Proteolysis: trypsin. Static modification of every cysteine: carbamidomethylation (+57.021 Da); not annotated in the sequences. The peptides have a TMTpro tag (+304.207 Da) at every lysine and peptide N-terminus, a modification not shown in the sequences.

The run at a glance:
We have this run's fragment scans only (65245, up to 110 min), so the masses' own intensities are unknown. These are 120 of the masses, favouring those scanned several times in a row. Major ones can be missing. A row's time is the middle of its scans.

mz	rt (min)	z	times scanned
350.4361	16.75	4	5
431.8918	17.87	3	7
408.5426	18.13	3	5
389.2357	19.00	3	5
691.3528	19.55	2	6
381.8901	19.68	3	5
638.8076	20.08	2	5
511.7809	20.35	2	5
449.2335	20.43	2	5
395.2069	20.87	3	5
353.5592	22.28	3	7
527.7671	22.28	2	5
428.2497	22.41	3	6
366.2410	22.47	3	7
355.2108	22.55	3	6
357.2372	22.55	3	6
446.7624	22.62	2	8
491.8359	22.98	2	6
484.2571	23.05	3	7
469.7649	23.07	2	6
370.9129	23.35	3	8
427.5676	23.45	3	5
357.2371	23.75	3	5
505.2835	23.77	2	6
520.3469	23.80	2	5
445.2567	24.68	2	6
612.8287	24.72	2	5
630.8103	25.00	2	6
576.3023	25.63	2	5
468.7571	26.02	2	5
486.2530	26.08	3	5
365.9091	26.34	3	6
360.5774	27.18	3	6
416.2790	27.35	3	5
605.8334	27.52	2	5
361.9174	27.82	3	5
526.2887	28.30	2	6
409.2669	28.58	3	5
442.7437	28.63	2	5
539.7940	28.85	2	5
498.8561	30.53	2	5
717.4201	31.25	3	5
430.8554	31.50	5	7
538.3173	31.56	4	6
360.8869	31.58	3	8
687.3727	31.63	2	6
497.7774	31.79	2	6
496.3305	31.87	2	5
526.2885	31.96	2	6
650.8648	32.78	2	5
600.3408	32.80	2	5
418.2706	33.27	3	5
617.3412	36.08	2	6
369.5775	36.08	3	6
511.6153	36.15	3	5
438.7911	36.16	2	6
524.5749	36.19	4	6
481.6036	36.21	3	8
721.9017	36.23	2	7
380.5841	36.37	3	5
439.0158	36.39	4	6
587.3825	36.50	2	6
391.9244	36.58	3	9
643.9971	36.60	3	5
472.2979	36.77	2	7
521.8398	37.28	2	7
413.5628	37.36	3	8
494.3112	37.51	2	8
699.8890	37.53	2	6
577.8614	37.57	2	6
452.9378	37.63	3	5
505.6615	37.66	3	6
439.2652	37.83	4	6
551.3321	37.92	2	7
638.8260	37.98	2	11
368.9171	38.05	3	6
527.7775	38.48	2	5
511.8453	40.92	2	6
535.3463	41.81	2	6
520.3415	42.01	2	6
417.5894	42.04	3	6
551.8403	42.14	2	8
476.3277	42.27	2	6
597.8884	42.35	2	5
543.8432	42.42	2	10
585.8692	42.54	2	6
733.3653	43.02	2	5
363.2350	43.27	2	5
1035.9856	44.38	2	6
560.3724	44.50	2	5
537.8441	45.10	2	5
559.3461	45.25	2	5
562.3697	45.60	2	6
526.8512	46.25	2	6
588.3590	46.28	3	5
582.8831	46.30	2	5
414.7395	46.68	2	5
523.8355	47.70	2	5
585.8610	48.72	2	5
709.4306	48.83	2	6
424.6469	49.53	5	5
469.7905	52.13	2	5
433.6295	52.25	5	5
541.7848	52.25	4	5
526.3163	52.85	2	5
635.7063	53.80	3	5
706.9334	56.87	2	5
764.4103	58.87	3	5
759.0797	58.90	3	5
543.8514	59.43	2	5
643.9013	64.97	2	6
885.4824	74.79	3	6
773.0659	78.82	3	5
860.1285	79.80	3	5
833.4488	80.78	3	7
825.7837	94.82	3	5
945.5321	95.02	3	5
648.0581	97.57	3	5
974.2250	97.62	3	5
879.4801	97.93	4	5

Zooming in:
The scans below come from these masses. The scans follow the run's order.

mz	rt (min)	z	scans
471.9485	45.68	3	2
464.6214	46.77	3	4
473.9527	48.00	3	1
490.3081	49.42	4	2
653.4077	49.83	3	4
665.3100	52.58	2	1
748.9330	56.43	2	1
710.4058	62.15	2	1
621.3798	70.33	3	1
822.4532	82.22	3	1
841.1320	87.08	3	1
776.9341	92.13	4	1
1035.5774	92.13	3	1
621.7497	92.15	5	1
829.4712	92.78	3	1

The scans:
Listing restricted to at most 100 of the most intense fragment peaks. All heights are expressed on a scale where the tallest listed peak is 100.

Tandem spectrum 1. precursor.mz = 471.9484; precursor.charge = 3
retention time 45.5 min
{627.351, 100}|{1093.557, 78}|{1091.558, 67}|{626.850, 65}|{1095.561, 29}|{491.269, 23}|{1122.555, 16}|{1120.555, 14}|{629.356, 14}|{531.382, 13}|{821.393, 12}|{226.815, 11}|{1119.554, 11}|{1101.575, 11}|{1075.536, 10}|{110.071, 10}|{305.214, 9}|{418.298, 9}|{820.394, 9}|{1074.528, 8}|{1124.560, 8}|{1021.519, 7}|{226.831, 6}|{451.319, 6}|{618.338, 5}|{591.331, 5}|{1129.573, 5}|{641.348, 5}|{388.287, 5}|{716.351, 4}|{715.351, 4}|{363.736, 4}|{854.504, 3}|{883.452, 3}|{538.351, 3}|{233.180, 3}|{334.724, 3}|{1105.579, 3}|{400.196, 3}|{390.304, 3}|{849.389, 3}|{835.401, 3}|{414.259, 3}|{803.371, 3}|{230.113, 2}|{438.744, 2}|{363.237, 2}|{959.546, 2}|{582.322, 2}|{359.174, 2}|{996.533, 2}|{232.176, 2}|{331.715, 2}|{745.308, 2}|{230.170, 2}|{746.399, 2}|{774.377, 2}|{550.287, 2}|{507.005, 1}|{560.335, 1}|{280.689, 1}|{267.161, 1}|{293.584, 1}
Peptide call: LLHGESK with a sodium ion in place of a proton (+21.982 Da); the site is not settled (40%)
Assigned peaks: 110.071 = H immonium, 305.214 = tag ion, 334.724 = b3²⁺, 363.237 = b4²⁺, 390.304 = a1, 418.298 = b1, 438.744 = b5²⁺, 451.319 = y1, 531.382 = b2, 538.351 = y2, 746.399 = y4, 883.452 = y5, 996.533 = y6

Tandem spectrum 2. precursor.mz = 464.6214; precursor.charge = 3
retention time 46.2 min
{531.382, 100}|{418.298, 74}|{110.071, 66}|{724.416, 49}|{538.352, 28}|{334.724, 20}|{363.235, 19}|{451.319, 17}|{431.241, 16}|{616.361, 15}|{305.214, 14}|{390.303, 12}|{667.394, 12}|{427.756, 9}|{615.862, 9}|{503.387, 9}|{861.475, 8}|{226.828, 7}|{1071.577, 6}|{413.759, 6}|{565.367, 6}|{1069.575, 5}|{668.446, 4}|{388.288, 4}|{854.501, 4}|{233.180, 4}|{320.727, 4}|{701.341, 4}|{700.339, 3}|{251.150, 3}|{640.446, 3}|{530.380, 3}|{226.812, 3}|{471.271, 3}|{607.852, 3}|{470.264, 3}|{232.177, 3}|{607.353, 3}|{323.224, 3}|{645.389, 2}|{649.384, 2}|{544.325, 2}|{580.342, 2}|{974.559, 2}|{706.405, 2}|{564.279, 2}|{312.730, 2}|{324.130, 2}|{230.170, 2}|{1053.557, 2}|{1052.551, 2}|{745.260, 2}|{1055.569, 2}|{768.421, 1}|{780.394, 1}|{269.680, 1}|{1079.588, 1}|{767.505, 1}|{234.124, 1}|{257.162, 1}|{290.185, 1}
Peptide call: LLHGESK (99%)
Assigned peaks: 110.071 = H immonium, 251.150 = int(LH), 269.680 = y2²⁺, 305.214 = tag ion, 324.130 = int(HGE), 334.724 = b3²⁺, 363.235 = b4²⁺, 390.303 = a1, 418.298 = b1, 427.756 = b5²⁺, 431.241 = y5²⁺, 451.319 = y1, 471.271 = b6²⁺, 503.387 = a2, 531.382 = b2, 538.352 = y2, 640.446 = a3, 649.384 = y3-H2O, 667.394 = y3, 668.446 = b3, 706.405 = y4-H2O, 724.416 = y4, 854.501 = b5, 861.475 = y5, 974.559 = y6

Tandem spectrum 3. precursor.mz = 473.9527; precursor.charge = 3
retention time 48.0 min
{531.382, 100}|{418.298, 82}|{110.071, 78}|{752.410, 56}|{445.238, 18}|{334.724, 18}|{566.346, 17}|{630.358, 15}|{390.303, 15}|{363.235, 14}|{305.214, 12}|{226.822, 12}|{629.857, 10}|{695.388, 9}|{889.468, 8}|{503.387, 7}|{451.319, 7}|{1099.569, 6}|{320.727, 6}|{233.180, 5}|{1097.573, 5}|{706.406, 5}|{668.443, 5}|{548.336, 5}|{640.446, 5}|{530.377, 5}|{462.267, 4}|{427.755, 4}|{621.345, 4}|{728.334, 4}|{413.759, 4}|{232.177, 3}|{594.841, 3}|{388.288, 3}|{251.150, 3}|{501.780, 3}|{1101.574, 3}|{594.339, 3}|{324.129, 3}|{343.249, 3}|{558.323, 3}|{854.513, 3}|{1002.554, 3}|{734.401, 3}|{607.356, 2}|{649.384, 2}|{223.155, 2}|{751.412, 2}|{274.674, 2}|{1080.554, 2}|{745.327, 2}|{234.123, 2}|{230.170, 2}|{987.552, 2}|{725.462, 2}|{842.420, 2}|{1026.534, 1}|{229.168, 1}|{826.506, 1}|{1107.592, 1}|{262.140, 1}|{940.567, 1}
Against scan 2, the neutral mass is about 27.99 Da heavier. Recurring here: that scan's b1, b2, b3, b3²⁺, b4²⁺, b5, b5²⁺ and y1. Shifted by that mass, divided by the ion's charge: scan 2's y2 to 566.346, y3 to 695.388, y4 to 752.410, y5 to 889.468, y5²⁺ to 445.238.
Peptide call: LLHGES[+27.9949]K (90%)
Assigned peaks: 110.071 = H immonium, 223.155 = int(LH-CO), 251.150 = int(LH), 274.674 = y2-H2O²⁺, 305.214 = tag ion, 324.129 = int(HGE), 334.724 = b3²⁺, 363.235 = b4²⁺, 390.303 = a1, 418.298 = b1, 427.755 = b5²⁺, 445.238 = y5²⁺, 451.319 = y1, 501.780 = y6²⁺, 503.387 = a2, 531.382 = b2, 548.336 = y2-H2O, 566.346 = y2, 640.446 = a3, 668.443 = b3, 695.388 = y3, 725.462 = b4, 734.401 = y4-H2O, 752.410 = y4, 826.506 = a5, 854.513 = b5, 889.468 = y5, 1002.554 = y6

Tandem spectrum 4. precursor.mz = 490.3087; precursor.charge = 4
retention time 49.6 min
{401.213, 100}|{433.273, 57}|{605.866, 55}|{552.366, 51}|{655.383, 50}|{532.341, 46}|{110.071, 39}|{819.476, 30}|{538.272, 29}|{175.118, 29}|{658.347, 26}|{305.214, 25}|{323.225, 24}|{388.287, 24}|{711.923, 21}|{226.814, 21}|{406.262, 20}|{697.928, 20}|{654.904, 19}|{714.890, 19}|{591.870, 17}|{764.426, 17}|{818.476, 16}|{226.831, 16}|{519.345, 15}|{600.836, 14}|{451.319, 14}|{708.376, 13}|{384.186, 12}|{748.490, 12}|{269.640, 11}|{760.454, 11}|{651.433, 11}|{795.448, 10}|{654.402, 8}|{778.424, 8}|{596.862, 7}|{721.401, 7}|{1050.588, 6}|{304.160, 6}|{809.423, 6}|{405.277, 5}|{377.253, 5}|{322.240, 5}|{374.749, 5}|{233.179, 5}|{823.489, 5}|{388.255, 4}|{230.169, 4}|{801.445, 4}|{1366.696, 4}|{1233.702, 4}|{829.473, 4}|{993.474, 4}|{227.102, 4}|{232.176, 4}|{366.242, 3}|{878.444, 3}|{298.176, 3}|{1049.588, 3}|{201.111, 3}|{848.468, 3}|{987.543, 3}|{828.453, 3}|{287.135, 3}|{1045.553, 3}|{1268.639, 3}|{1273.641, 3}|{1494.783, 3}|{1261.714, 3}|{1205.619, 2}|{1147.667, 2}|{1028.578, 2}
Peptide call: TLSN[+0.9840]GKPVTK (98%)
Assigned peaks: 298.176 = int(PVT), 305.214 = tag ion, 374.749 = y4²⁺, 406.262 = b1, 451.319 = y1, 519.345 = b2, 552.366 = y2, 596.862 = b6-H2O²⁺, 605.866 = b6²⁺, 651.433 = y3, 654.402 = b7²⁺, 711.923 = y8-NH3²⁺, 721.401 = b4, 748.490 = y4, 778.424 = b5

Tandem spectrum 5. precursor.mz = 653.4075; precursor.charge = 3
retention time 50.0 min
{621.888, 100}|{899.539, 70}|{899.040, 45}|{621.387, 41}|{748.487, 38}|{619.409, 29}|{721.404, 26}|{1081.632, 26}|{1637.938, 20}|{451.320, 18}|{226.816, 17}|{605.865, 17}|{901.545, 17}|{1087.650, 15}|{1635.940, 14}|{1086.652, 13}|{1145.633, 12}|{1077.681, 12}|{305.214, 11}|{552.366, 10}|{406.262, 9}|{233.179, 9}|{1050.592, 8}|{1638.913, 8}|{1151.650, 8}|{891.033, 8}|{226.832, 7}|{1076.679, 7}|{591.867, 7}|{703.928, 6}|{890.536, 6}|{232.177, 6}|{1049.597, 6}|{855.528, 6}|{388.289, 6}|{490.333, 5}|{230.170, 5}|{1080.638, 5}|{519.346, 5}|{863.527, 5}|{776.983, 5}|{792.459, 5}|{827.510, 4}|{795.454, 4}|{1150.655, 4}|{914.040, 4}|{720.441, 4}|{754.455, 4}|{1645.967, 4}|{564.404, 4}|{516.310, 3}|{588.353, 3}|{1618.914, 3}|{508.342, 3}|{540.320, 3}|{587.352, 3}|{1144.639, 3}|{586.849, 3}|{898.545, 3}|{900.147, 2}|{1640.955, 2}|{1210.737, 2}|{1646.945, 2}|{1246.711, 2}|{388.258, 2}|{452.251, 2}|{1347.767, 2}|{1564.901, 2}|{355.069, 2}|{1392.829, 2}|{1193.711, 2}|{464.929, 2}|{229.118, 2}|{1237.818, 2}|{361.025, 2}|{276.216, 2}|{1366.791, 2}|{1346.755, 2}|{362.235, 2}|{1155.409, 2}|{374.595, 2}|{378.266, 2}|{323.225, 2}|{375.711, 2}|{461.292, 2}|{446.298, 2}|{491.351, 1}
The same neutral mass as scan 4, at another charge and at about the same time. Recurring here: scan 4's b1, b2, b4, b6²⁺, y1, y2 and y4.
Peptide call: TLSN[+0.9840]GKPVTK (98%)
Assigned peaks: 305.214 = tag ion, 378.266 = a1, 406.262 = b1, 451.320 = y1, 491.351 = a2, 519.346 = b2, 552.366 = y2, 605.865 = b6²⁺, 619.409 = y6²⁺, 703.928 = b8²⁺, 720.441 = y8²⁺, 721.404 = b4, 748.487 = y4, 754.455 = b9²⁺, 776.983 = y9²⁺, 1193.711 = b6-NH3, 1210.737 = b6, 1237.818 = y6

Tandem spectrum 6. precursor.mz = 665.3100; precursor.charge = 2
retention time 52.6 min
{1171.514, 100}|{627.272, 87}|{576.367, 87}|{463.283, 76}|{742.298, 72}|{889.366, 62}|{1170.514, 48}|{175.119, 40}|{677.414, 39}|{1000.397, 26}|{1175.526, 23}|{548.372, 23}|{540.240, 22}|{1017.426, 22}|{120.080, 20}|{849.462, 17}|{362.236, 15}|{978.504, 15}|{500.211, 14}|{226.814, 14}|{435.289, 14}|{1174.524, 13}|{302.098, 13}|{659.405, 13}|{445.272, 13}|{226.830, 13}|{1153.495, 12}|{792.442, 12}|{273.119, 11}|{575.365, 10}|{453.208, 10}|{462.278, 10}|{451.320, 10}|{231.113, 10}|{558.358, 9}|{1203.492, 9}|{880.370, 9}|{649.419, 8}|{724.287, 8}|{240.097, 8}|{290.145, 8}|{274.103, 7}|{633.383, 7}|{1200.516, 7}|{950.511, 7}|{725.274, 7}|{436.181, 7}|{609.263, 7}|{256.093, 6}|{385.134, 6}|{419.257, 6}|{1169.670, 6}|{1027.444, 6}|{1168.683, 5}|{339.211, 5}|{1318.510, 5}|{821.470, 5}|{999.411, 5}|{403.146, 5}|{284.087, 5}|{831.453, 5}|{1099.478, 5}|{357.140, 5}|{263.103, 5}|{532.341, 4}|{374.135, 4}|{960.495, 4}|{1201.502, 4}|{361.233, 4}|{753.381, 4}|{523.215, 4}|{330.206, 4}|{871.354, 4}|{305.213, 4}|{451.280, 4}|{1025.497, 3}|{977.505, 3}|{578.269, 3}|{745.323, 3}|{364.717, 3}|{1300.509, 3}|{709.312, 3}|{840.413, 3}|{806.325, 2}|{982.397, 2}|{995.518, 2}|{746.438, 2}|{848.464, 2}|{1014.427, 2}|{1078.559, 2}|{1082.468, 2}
Peptide call: none found

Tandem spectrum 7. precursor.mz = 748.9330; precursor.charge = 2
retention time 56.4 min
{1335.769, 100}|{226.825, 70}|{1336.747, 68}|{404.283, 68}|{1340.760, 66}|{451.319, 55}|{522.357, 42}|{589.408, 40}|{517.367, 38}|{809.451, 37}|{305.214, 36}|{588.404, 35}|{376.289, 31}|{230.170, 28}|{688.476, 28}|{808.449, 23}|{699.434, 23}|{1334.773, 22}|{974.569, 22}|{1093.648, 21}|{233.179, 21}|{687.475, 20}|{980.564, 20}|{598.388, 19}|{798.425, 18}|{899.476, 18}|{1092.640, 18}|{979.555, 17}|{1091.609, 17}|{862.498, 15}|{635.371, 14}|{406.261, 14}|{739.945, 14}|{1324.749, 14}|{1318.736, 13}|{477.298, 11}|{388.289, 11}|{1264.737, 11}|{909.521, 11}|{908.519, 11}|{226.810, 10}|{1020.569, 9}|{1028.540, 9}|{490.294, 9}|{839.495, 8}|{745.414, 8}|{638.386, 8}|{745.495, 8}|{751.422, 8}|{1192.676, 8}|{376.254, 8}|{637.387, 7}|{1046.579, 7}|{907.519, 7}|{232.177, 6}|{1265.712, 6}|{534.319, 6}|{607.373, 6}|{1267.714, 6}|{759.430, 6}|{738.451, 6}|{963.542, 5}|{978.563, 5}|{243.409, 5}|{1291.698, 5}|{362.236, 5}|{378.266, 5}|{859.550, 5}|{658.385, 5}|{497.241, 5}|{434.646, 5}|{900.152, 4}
Peptide call: TAGTYTFK (99%)
Assigned peaks: 305.214 = tag ion, 378.266 = a1, 406.261 = b1, 451.319 = y1, 477.298 = b2, 534.319 = b3, 598.388 = y2, 607.373 = a4, 635.371 = b4, 699.434 = y3, 798.425 = b5, 862.498 = y4, 899.476 = b6, 963.542 = y5, 1020.569 = y6, 1028.540 = b7-H2O, 1091.609 = y7
Probable co-eluting peptide: VIAVGNDAK, charge 2, m/z 747.96; its peaks: 517.367 = b2, 522.357 = y2, 588.404 = b3, 637.387 = y3, 687.475 = b4, 751.422 = y4, 808.449 = y5, 907.519 = y6

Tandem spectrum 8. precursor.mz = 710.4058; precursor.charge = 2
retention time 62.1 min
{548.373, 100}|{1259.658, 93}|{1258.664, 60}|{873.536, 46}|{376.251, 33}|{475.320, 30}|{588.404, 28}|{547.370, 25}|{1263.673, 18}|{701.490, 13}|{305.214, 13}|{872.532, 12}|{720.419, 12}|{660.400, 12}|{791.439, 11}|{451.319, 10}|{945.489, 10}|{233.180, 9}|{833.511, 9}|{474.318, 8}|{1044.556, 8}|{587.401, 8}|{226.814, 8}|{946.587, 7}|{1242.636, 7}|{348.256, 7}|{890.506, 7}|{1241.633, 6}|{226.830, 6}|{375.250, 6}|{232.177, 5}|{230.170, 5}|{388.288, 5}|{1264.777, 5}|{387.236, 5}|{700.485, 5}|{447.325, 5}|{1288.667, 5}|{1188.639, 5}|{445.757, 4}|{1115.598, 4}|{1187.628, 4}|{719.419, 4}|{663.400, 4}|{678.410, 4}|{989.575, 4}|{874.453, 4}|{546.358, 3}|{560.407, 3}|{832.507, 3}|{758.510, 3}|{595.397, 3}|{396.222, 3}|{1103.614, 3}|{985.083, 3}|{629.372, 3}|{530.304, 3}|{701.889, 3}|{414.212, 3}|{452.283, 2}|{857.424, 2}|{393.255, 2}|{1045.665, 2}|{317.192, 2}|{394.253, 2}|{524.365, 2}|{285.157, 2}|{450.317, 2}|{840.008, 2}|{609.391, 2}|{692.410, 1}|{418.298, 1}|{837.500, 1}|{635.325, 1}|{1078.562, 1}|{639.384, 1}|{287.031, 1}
Peptide call: AVANMVVNAAR (99%)
Assigned peaks: 305.214 = tag ion, 317.192 = y3, 348.256 = a1, 376.251 = b1, 414.212 = y4-NH3, 447.325 = a2, 475.320 = b2, 530.304 = y5, 546.358 = b3, 629.372 = y6, 660.400 = b4, 701.889 = precursor-NH3²⁺, 791.439 = b5, 857.424 = y8-NH3, 874.453 = y8, 890.506 = b6, 945.489 = y9, 989.575 = b7, 1044.556 = y10, 1103.614 = b8
Probable co-eluting peptide: AVIIGDPK, charge 2, m/z 710.95; its peaks: 451.319 = y1, 548.373 = y2, 588.404 = b3, 663.400 = y3, 701.490 = b4, 720.419 = y4, 758.510 = b5, 873.536 = b6, 946.587 = y6

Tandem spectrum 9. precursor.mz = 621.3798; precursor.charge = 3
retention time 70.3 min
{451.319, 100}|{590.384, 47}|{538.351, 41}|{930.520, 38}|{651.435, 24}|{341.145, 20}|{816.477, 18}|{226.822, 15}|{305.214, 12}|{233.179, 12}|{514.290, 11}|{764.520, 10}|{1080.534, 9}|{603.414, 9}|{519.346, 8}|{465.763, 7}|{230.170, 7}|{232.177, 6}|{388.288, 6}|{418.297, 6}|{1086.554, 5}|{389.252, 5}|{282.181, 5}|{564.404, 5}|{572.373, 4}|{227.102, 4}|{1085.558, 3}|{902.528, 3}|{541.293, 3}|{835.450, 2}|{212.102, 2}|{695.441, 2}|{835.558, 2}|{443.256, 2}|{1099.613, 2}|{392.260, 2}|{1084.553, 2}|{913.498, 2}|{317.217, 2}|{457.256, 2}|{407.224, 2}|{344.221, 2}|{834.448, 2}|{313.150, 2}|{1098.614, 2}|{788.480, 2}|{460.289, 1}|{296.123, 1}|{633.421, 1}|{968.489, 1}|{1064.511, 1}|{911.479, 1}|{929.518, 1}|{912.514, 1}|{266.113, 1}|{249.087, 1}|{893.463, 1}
Peptide call: LTAPENPALLSK (99%)
Assigned peaks: 212.102 = int(NP), 227.102 = int(PE), 282.181 = int(PAL), 305.214 = tag ion, 317.217 = y3-H2O²⁺, 341.145 = int(PEN), 418.297 = b1, 451.319 = y1, 519.346 = b2, 538.351 = y2, 572.373 = b3-H2O, 590.384 = b3, 633.421 = y3-H2O, 651.435 = y3, 764.520 = y4, 788.480 = a5, 816.477 = b5, 835.558 = y5, 902.528 = a6, 912.514 = b6-H2O, 913.498 = b6-NH3, 930.520 = b6, 1098.614 = b8, 1099.613 = b8 isotope

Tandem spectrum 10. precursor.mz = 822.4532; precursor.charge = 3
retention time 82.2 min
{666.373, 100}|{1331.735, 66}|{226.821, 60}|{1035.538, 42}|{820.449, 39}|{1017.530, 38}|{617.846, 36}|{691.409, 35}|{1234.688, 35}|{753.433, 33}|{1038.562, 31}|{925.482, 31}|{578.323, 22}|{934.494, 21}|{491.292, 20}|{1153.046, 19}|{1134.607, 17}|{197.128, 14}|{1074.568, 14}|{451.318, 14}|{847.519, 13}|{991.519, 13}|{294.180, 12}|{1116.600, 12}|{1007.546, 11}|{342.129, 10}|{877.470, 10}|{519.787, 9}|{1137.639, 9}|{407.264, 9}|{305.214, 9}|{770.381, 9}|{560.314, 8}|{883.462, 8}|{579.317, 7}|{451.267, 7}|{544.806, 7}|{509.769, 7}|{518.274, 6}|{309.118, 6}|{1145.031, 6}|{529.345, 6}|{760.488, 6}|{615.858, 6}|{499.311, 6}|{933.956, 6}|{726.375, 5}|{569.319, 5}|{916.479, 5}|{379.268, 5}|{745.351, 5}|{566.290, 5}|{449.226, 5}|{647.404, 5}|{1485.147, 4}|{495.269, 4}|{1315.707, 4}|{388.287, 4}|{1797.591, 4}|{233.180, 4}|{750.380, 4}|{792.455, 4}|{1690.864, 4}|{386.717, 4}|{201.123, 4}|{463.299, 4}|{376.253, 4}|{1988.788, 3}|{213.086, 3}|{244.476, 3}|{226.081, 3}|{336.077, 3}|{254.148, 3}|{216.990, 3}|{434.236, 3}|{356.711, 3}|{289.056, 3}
Peptide call: WSLEGGTVPPVLGDSHLIQR (99%)
Assigned peaks: 197.128 = int(VP), 201.123 = int(SL), 294.180 = int(VPP), 305.214 = tag ion, 407.264 = int(PPVL), 451.267 = int(SHLI), 463.299 = a1, 491.292 = b1, 519.787 = y9²⁺, 529.345 = y4, 560.314 = b2-H2O, 569.319 = y10²⁺, 578.323 = b2, 617.846 = y11²⁺, 666.373 = y12²⁺, 691.409 = b3, 753.433 = y6, 792.455 = a4, 820.449 = b4, 877.470 = b5, 916.479 = b6-H2O, 925.482 = y8, 934.494 = b6, 1007.546 = a7, 1017.530 = b7-H2O, 1035.538 = b7, 1038.562 = y9, 1116.600 = b8-H2O, 1134.607 = b8, 1137.639 = y10, 1234.688 = y11, 1331.735 = y12

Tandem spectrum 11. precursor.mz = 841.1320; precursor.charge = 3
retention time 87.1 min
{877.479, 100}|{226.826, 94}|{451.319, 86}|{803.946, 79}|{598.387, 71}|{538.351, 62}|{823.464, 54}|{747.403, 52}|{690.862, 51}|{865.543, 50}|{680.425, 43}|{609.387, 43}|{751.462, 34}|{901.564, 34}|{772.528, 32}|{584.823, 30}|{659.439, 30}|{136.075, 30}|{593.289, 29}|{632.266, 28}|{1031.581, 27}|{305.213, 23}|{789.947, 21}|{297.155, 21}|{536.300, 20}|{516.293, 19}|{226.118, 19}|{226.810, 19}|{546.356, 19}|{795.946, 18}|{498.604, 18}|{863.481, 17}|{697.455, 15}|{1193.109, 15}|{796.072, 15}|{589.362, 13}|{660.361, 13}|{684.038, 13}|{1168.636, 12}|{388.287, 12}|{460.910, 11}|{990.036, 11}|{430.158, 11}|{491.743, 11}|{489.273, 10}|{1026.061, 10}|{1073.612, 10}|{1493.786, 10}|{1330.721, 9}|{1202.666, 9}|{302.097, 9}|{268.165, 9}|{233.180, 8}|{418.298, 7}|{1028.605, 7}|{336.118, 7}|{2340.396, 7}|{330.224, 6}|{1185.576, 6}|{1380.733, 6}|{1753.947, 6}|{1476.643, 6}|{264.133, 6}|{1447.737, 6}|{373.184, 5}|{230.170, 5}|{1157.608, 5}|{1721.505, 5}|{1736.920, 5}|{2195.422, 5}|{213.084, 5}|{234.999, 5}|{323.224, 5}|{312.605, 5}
Peptide call: IQLLEN[+0.9840]GEQYYPAVFK (98%)
Assigned peaks: 136.075 = Y immonium, 268.165 = int(PAV), 302.097 = int(EN[+0.9840]G), 305.213 = tag ion, 418.298 = b1, 430.158 = int(N[+0.9840]GEQ), 451.319 = y1, 546.356 = b2, 598.387 = y2, 659.439 = b3, 660.361 = y8²⁺, 680.425 = y3-NH3, 697.455 = y3, 751.462 = y4-NH3, 772.528 = b4, 865.543 = y5, 901.564 = b5, 1028.605 = y6, 1073.612 = b7, 1202.666 = b8, 1330.721 = b9, 1493.786 = b10

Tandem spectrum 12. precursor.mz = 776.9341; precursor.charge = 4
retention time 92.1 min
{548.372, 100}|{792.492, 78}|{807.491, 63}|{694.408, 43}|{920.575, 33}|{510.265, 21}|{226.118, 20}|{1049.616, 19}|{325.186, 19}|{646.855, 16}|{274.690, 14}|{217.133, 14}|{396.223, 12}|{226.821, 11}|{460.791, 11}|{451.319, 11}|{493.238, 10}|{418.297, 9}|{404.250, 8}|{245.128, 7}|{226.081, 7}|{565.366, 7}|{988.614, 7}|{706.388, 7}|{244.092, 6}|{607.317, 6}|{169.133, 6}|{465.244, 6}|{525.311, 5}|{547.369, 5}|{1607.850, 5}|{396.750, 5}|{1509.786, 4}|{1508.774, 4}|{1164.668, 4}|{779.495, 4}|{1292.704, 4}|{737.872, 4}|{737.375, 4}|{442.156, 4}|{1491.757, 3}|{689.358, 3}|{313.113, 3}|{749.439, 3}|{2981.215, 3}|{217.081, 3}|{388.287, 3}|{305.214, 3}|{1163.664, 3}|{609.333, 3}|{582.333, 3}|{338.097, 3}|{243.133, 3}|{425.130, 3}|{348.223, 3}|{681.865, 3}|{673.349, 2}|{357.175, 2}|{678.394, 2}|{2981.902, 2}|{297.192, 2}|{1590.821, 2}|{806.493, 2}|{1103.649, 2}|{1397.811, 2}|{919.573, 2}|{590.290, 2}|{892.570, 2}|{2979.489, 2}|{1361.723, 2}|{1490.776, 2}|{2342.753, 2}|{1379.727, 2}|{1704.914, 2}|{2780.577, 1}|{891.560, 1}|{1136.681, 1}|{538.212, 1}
Peptide call: IFEIIENESEVPQVANPVPFPK (99%)
Assigned peaks: 217.081 = int(ES), 217.133 = int(PF-CO), 226.081 = int(EN-H2O), 226.118 = int(PQ), 243.133 = int(EI), 244.092 = int(EN), 245.128 = int(PF), 274.690 = y2²⁺, 305.214 = tag ion, 325.186 = int(VPQ), 348.223 = y3²⁺, 357.175 = int(IEN), 396.223 = int(PQVA), 396.750 = y4²⁺, 418.297 = b1, 451.319 = y1, 510.265 = int(PQVAN), 548.372 = y2, 565.366 = b2, 607.317 = int(PQVANP), 694.408 = b3, 749.439 = y11²⁺, 779.495 = a4, 792.492 = y4, 807.491 = b4, 891.560 = y5, 892.570 = y5 isotope, 920.575 = b5, 988.614 = y6, 1049.616 = b6, 1163.664 = b7, 1164.668 = b7 isotope, 1292.704 = b8, 1361.723 = b9-H2O, 1379.727 = b9, 1490.776 = b10-H2O, 1491.757 = b10-NH3, 1508.774 = b10, 1509.786 = b10 isotope, 1590.821 = b11-NH3, 1607.850 = b11

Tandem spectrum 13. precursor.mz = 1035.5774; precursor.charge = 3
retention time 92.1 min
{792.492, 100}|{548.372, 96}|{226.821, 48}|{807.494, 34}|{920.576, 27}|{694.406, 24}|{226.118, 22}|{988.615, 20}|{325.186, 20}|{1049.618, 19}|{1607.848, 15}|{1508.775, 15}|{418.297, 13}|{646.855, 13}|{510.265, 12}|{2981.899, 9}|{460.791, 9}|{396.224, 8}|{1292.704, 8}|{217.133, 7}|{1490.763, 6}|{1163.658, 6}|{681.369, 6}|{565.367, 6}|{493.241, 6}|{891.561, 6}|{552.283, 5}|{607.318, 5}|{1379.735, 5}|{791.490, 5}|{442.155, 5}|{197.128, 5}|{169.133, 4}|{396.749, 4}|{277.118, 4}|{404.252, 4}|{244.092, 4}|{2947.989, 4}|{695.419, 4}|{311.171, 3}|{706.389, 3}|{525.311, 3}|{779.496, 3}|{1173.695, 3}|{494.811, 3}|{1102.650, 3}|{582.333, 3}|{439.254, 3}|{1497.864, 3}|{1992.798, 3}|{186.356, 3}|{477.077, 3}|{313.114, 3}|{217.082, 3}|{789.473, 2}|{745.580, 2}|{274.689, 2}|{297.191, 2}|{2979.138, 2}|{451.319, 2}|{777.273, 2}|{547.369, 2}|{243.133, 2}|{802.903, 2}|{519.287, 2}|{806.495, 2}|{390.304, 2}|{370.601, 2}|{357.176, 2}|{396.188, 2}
Same neutral mass as scan 12, at another charge and at about the same time. Shared peaks include scan 12's b11, y1, y2, y2²⁺, y4, y4²⁺, y5 and y6.
Peptide call: IFEIIENESEVPQVANPVPFPK (99%)
Assigned peaks: 169.133 = int(VP-CO), 197.128 = int(VP), 217.082 = int(ES), 226.118 = int(PQ), 243.133 = int(EI), 244.092 = int(EN), 274.689 = y2²⁺, 277.118 = int(FE), 311.171 = int(NPV), 325.186 = int(VPQ), 357.176 = int(IEN), 390.304 = a1, 396.224 = int(PQVA), 396.749 = y4²⁺, 418.297 = b1, 451.319 = y1, 494.811 = y6²⁺, 510.265 = int(PQVAN), 548.372 = y2, 565.367 = b2, 607.318 = int(PQVANP), 694.406 = b3, 779.496 = a4, 792.492 = y4, 807.494 = b4, 891.561 = y5, 920.576 = b5, 988.615 = y6, 1049.618 = b6, 1102.650 = y7, 1163.658 = b7, 1173.695 = y8, 1292.704 = b8, 1379.735 = b9, 1490.763 = b10-H2O, 1497.864 = y11, 1508.775 = b10, 1607.848 = b11

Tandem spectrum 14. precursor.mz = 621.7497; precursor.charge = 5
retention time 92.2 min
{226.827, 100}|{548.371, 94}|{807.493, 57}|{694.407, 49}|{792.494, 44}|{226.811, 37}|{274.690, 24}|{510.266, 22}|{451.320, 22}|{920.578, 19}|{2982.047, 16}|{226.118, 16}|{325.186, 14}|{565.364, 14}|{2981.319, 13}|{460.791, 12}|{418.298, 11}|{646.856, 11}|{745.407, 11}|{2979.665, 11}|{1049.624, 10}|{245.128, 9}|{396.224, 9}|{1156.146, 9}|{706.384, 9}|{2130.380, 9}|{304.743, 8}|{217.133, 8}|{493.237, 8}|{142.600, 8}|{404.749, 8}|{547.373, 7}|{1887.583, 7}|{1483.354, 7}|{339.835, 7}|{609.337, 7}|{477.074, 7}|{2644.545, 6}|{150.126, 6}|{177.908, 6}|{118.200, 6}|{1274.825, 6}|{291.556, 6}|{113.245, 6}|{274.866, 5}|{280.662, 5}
The same neutral mass as scan 13, in a different charge state and at about the same time. The peaks in common include scan 13's b3, b4, b5, b6, y1, y2, y2²⁺ and y4.
Peptide call: IFEIIENESEVPQVANPVPFPK (90%)
Assigned peaks: 217.133 = int(PF-CO), 226.118 = int(PQ), 245.128 = int(PF), 274.690 = y2²⁺, 325.186 = int(VPQ), 396.224 = int(PQVA), 418.298 = b1, 451.320 = y1, 510.266 = int(PQVAN), 548.371 = y2, 565.364 = b2, 694.407 = b3, 792.494 = y4, 807.493 = b4, 920.578 = b5, 1049.624 = b6

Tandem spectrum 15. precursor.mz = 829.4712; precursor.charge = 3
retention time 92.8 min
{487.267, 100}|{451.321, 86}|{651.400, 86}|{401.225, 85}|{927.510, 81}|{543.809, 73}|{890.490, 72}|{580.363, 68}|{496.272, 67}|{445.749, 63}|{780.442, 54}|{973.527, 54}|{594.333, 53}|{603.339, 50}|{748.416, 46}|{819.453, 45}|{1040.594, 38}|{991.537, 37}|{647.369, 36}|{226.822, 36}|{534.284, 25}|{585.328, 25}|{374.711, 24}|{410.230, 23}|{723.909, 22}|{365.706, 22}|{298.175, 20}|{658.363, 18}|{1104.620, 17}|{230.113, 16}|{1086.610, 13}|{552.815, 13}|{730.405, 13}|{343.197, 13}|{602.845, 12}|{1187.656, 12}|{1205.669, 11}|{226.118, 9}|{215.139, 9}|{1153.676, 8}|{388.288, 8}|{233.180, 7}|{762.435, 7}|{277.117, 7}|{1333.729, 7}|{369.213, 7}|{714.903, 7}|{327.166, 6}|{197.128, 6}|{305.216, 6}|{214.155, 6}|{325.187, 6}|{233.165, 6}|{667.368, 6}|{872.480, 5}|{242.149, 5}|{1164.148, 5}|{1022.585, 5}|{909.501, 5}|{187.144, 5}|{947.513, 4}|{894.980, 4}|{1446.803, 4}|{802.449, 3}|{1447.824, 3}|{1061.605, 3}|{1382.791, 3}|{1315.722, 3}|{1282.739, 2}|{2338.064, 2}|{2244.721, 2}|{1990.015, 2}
Peptide call: NDITAATLTQIIFEAEK (99%)
Assigned peaks: 187.144 = int(IT-CO), 197.128 = int(IT-H2O), 214.155 = int(QI-CO), 215.139 = int(IT), 230.113 = int(TQ), 242.149 = int(QI), 277.117 = int(FE), 305.216 = tag ion, 325.187 = int(LTQ-H2O), 343.197 = int(LTQ), 451.321 = y1, 534.284 = b2, 580.363 = y2, 647.369 = b3, 651.400 = y3, 730.405 = b4-H2O, 748.416 = b4, 762.435 = y4-H2O, 780.442 = y4, 819.453 = b5, 872.480 = b6-H2O, 890.490 = b6, 909.501 = y5-H2O, 927.510 = y5, 973.527 = b7-H2O, 991.537 = b7, 1022.585 = y6-H2O, 1040.594 = y6, 1086.610 = b8-H2O, 1104.620 = b8, 1153.676 = y7, 1187.656 = b9-H2O, 1205.669 = b9, 1315.722 = b10-H2O, 1333.729 = b10, 1382.791 = y9, 1446.803 = b11

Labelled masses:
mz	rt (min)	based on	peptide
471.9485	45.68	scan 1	LLHGESK and a sodium ion in place of a proton (+21.982 Da), position not fixed by the fragments (only a guess)
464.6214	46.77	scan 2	LLHGESK
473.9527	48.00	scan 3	LLHGES[+27.9949]K
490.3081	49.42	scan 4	TLSN[+0.9840]GKPVTK
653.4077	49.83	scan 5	TLSN[+0.9840]GKPVTK
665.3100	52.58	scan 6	no label
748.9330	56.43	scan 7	TAGTYTFK
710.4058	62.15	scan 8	AVANMVVNAAR
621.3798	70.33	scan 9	LTAPENPALLSK
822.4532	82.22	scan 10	WSLEGGTVPPVLGDSHLIQR
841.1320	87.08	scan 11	IQLLEN[+0.9840]GEQYYPAVFK
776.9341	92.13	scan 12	IFEIIENESEVPQVANPVPFPK
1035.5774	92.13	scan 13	IFEIIENESEVPQVANPVPFPK
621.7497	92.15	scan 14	IFEIIENESEVPQVANPVPFPK
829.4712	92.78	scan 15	NDITAATLTQIIFEAEK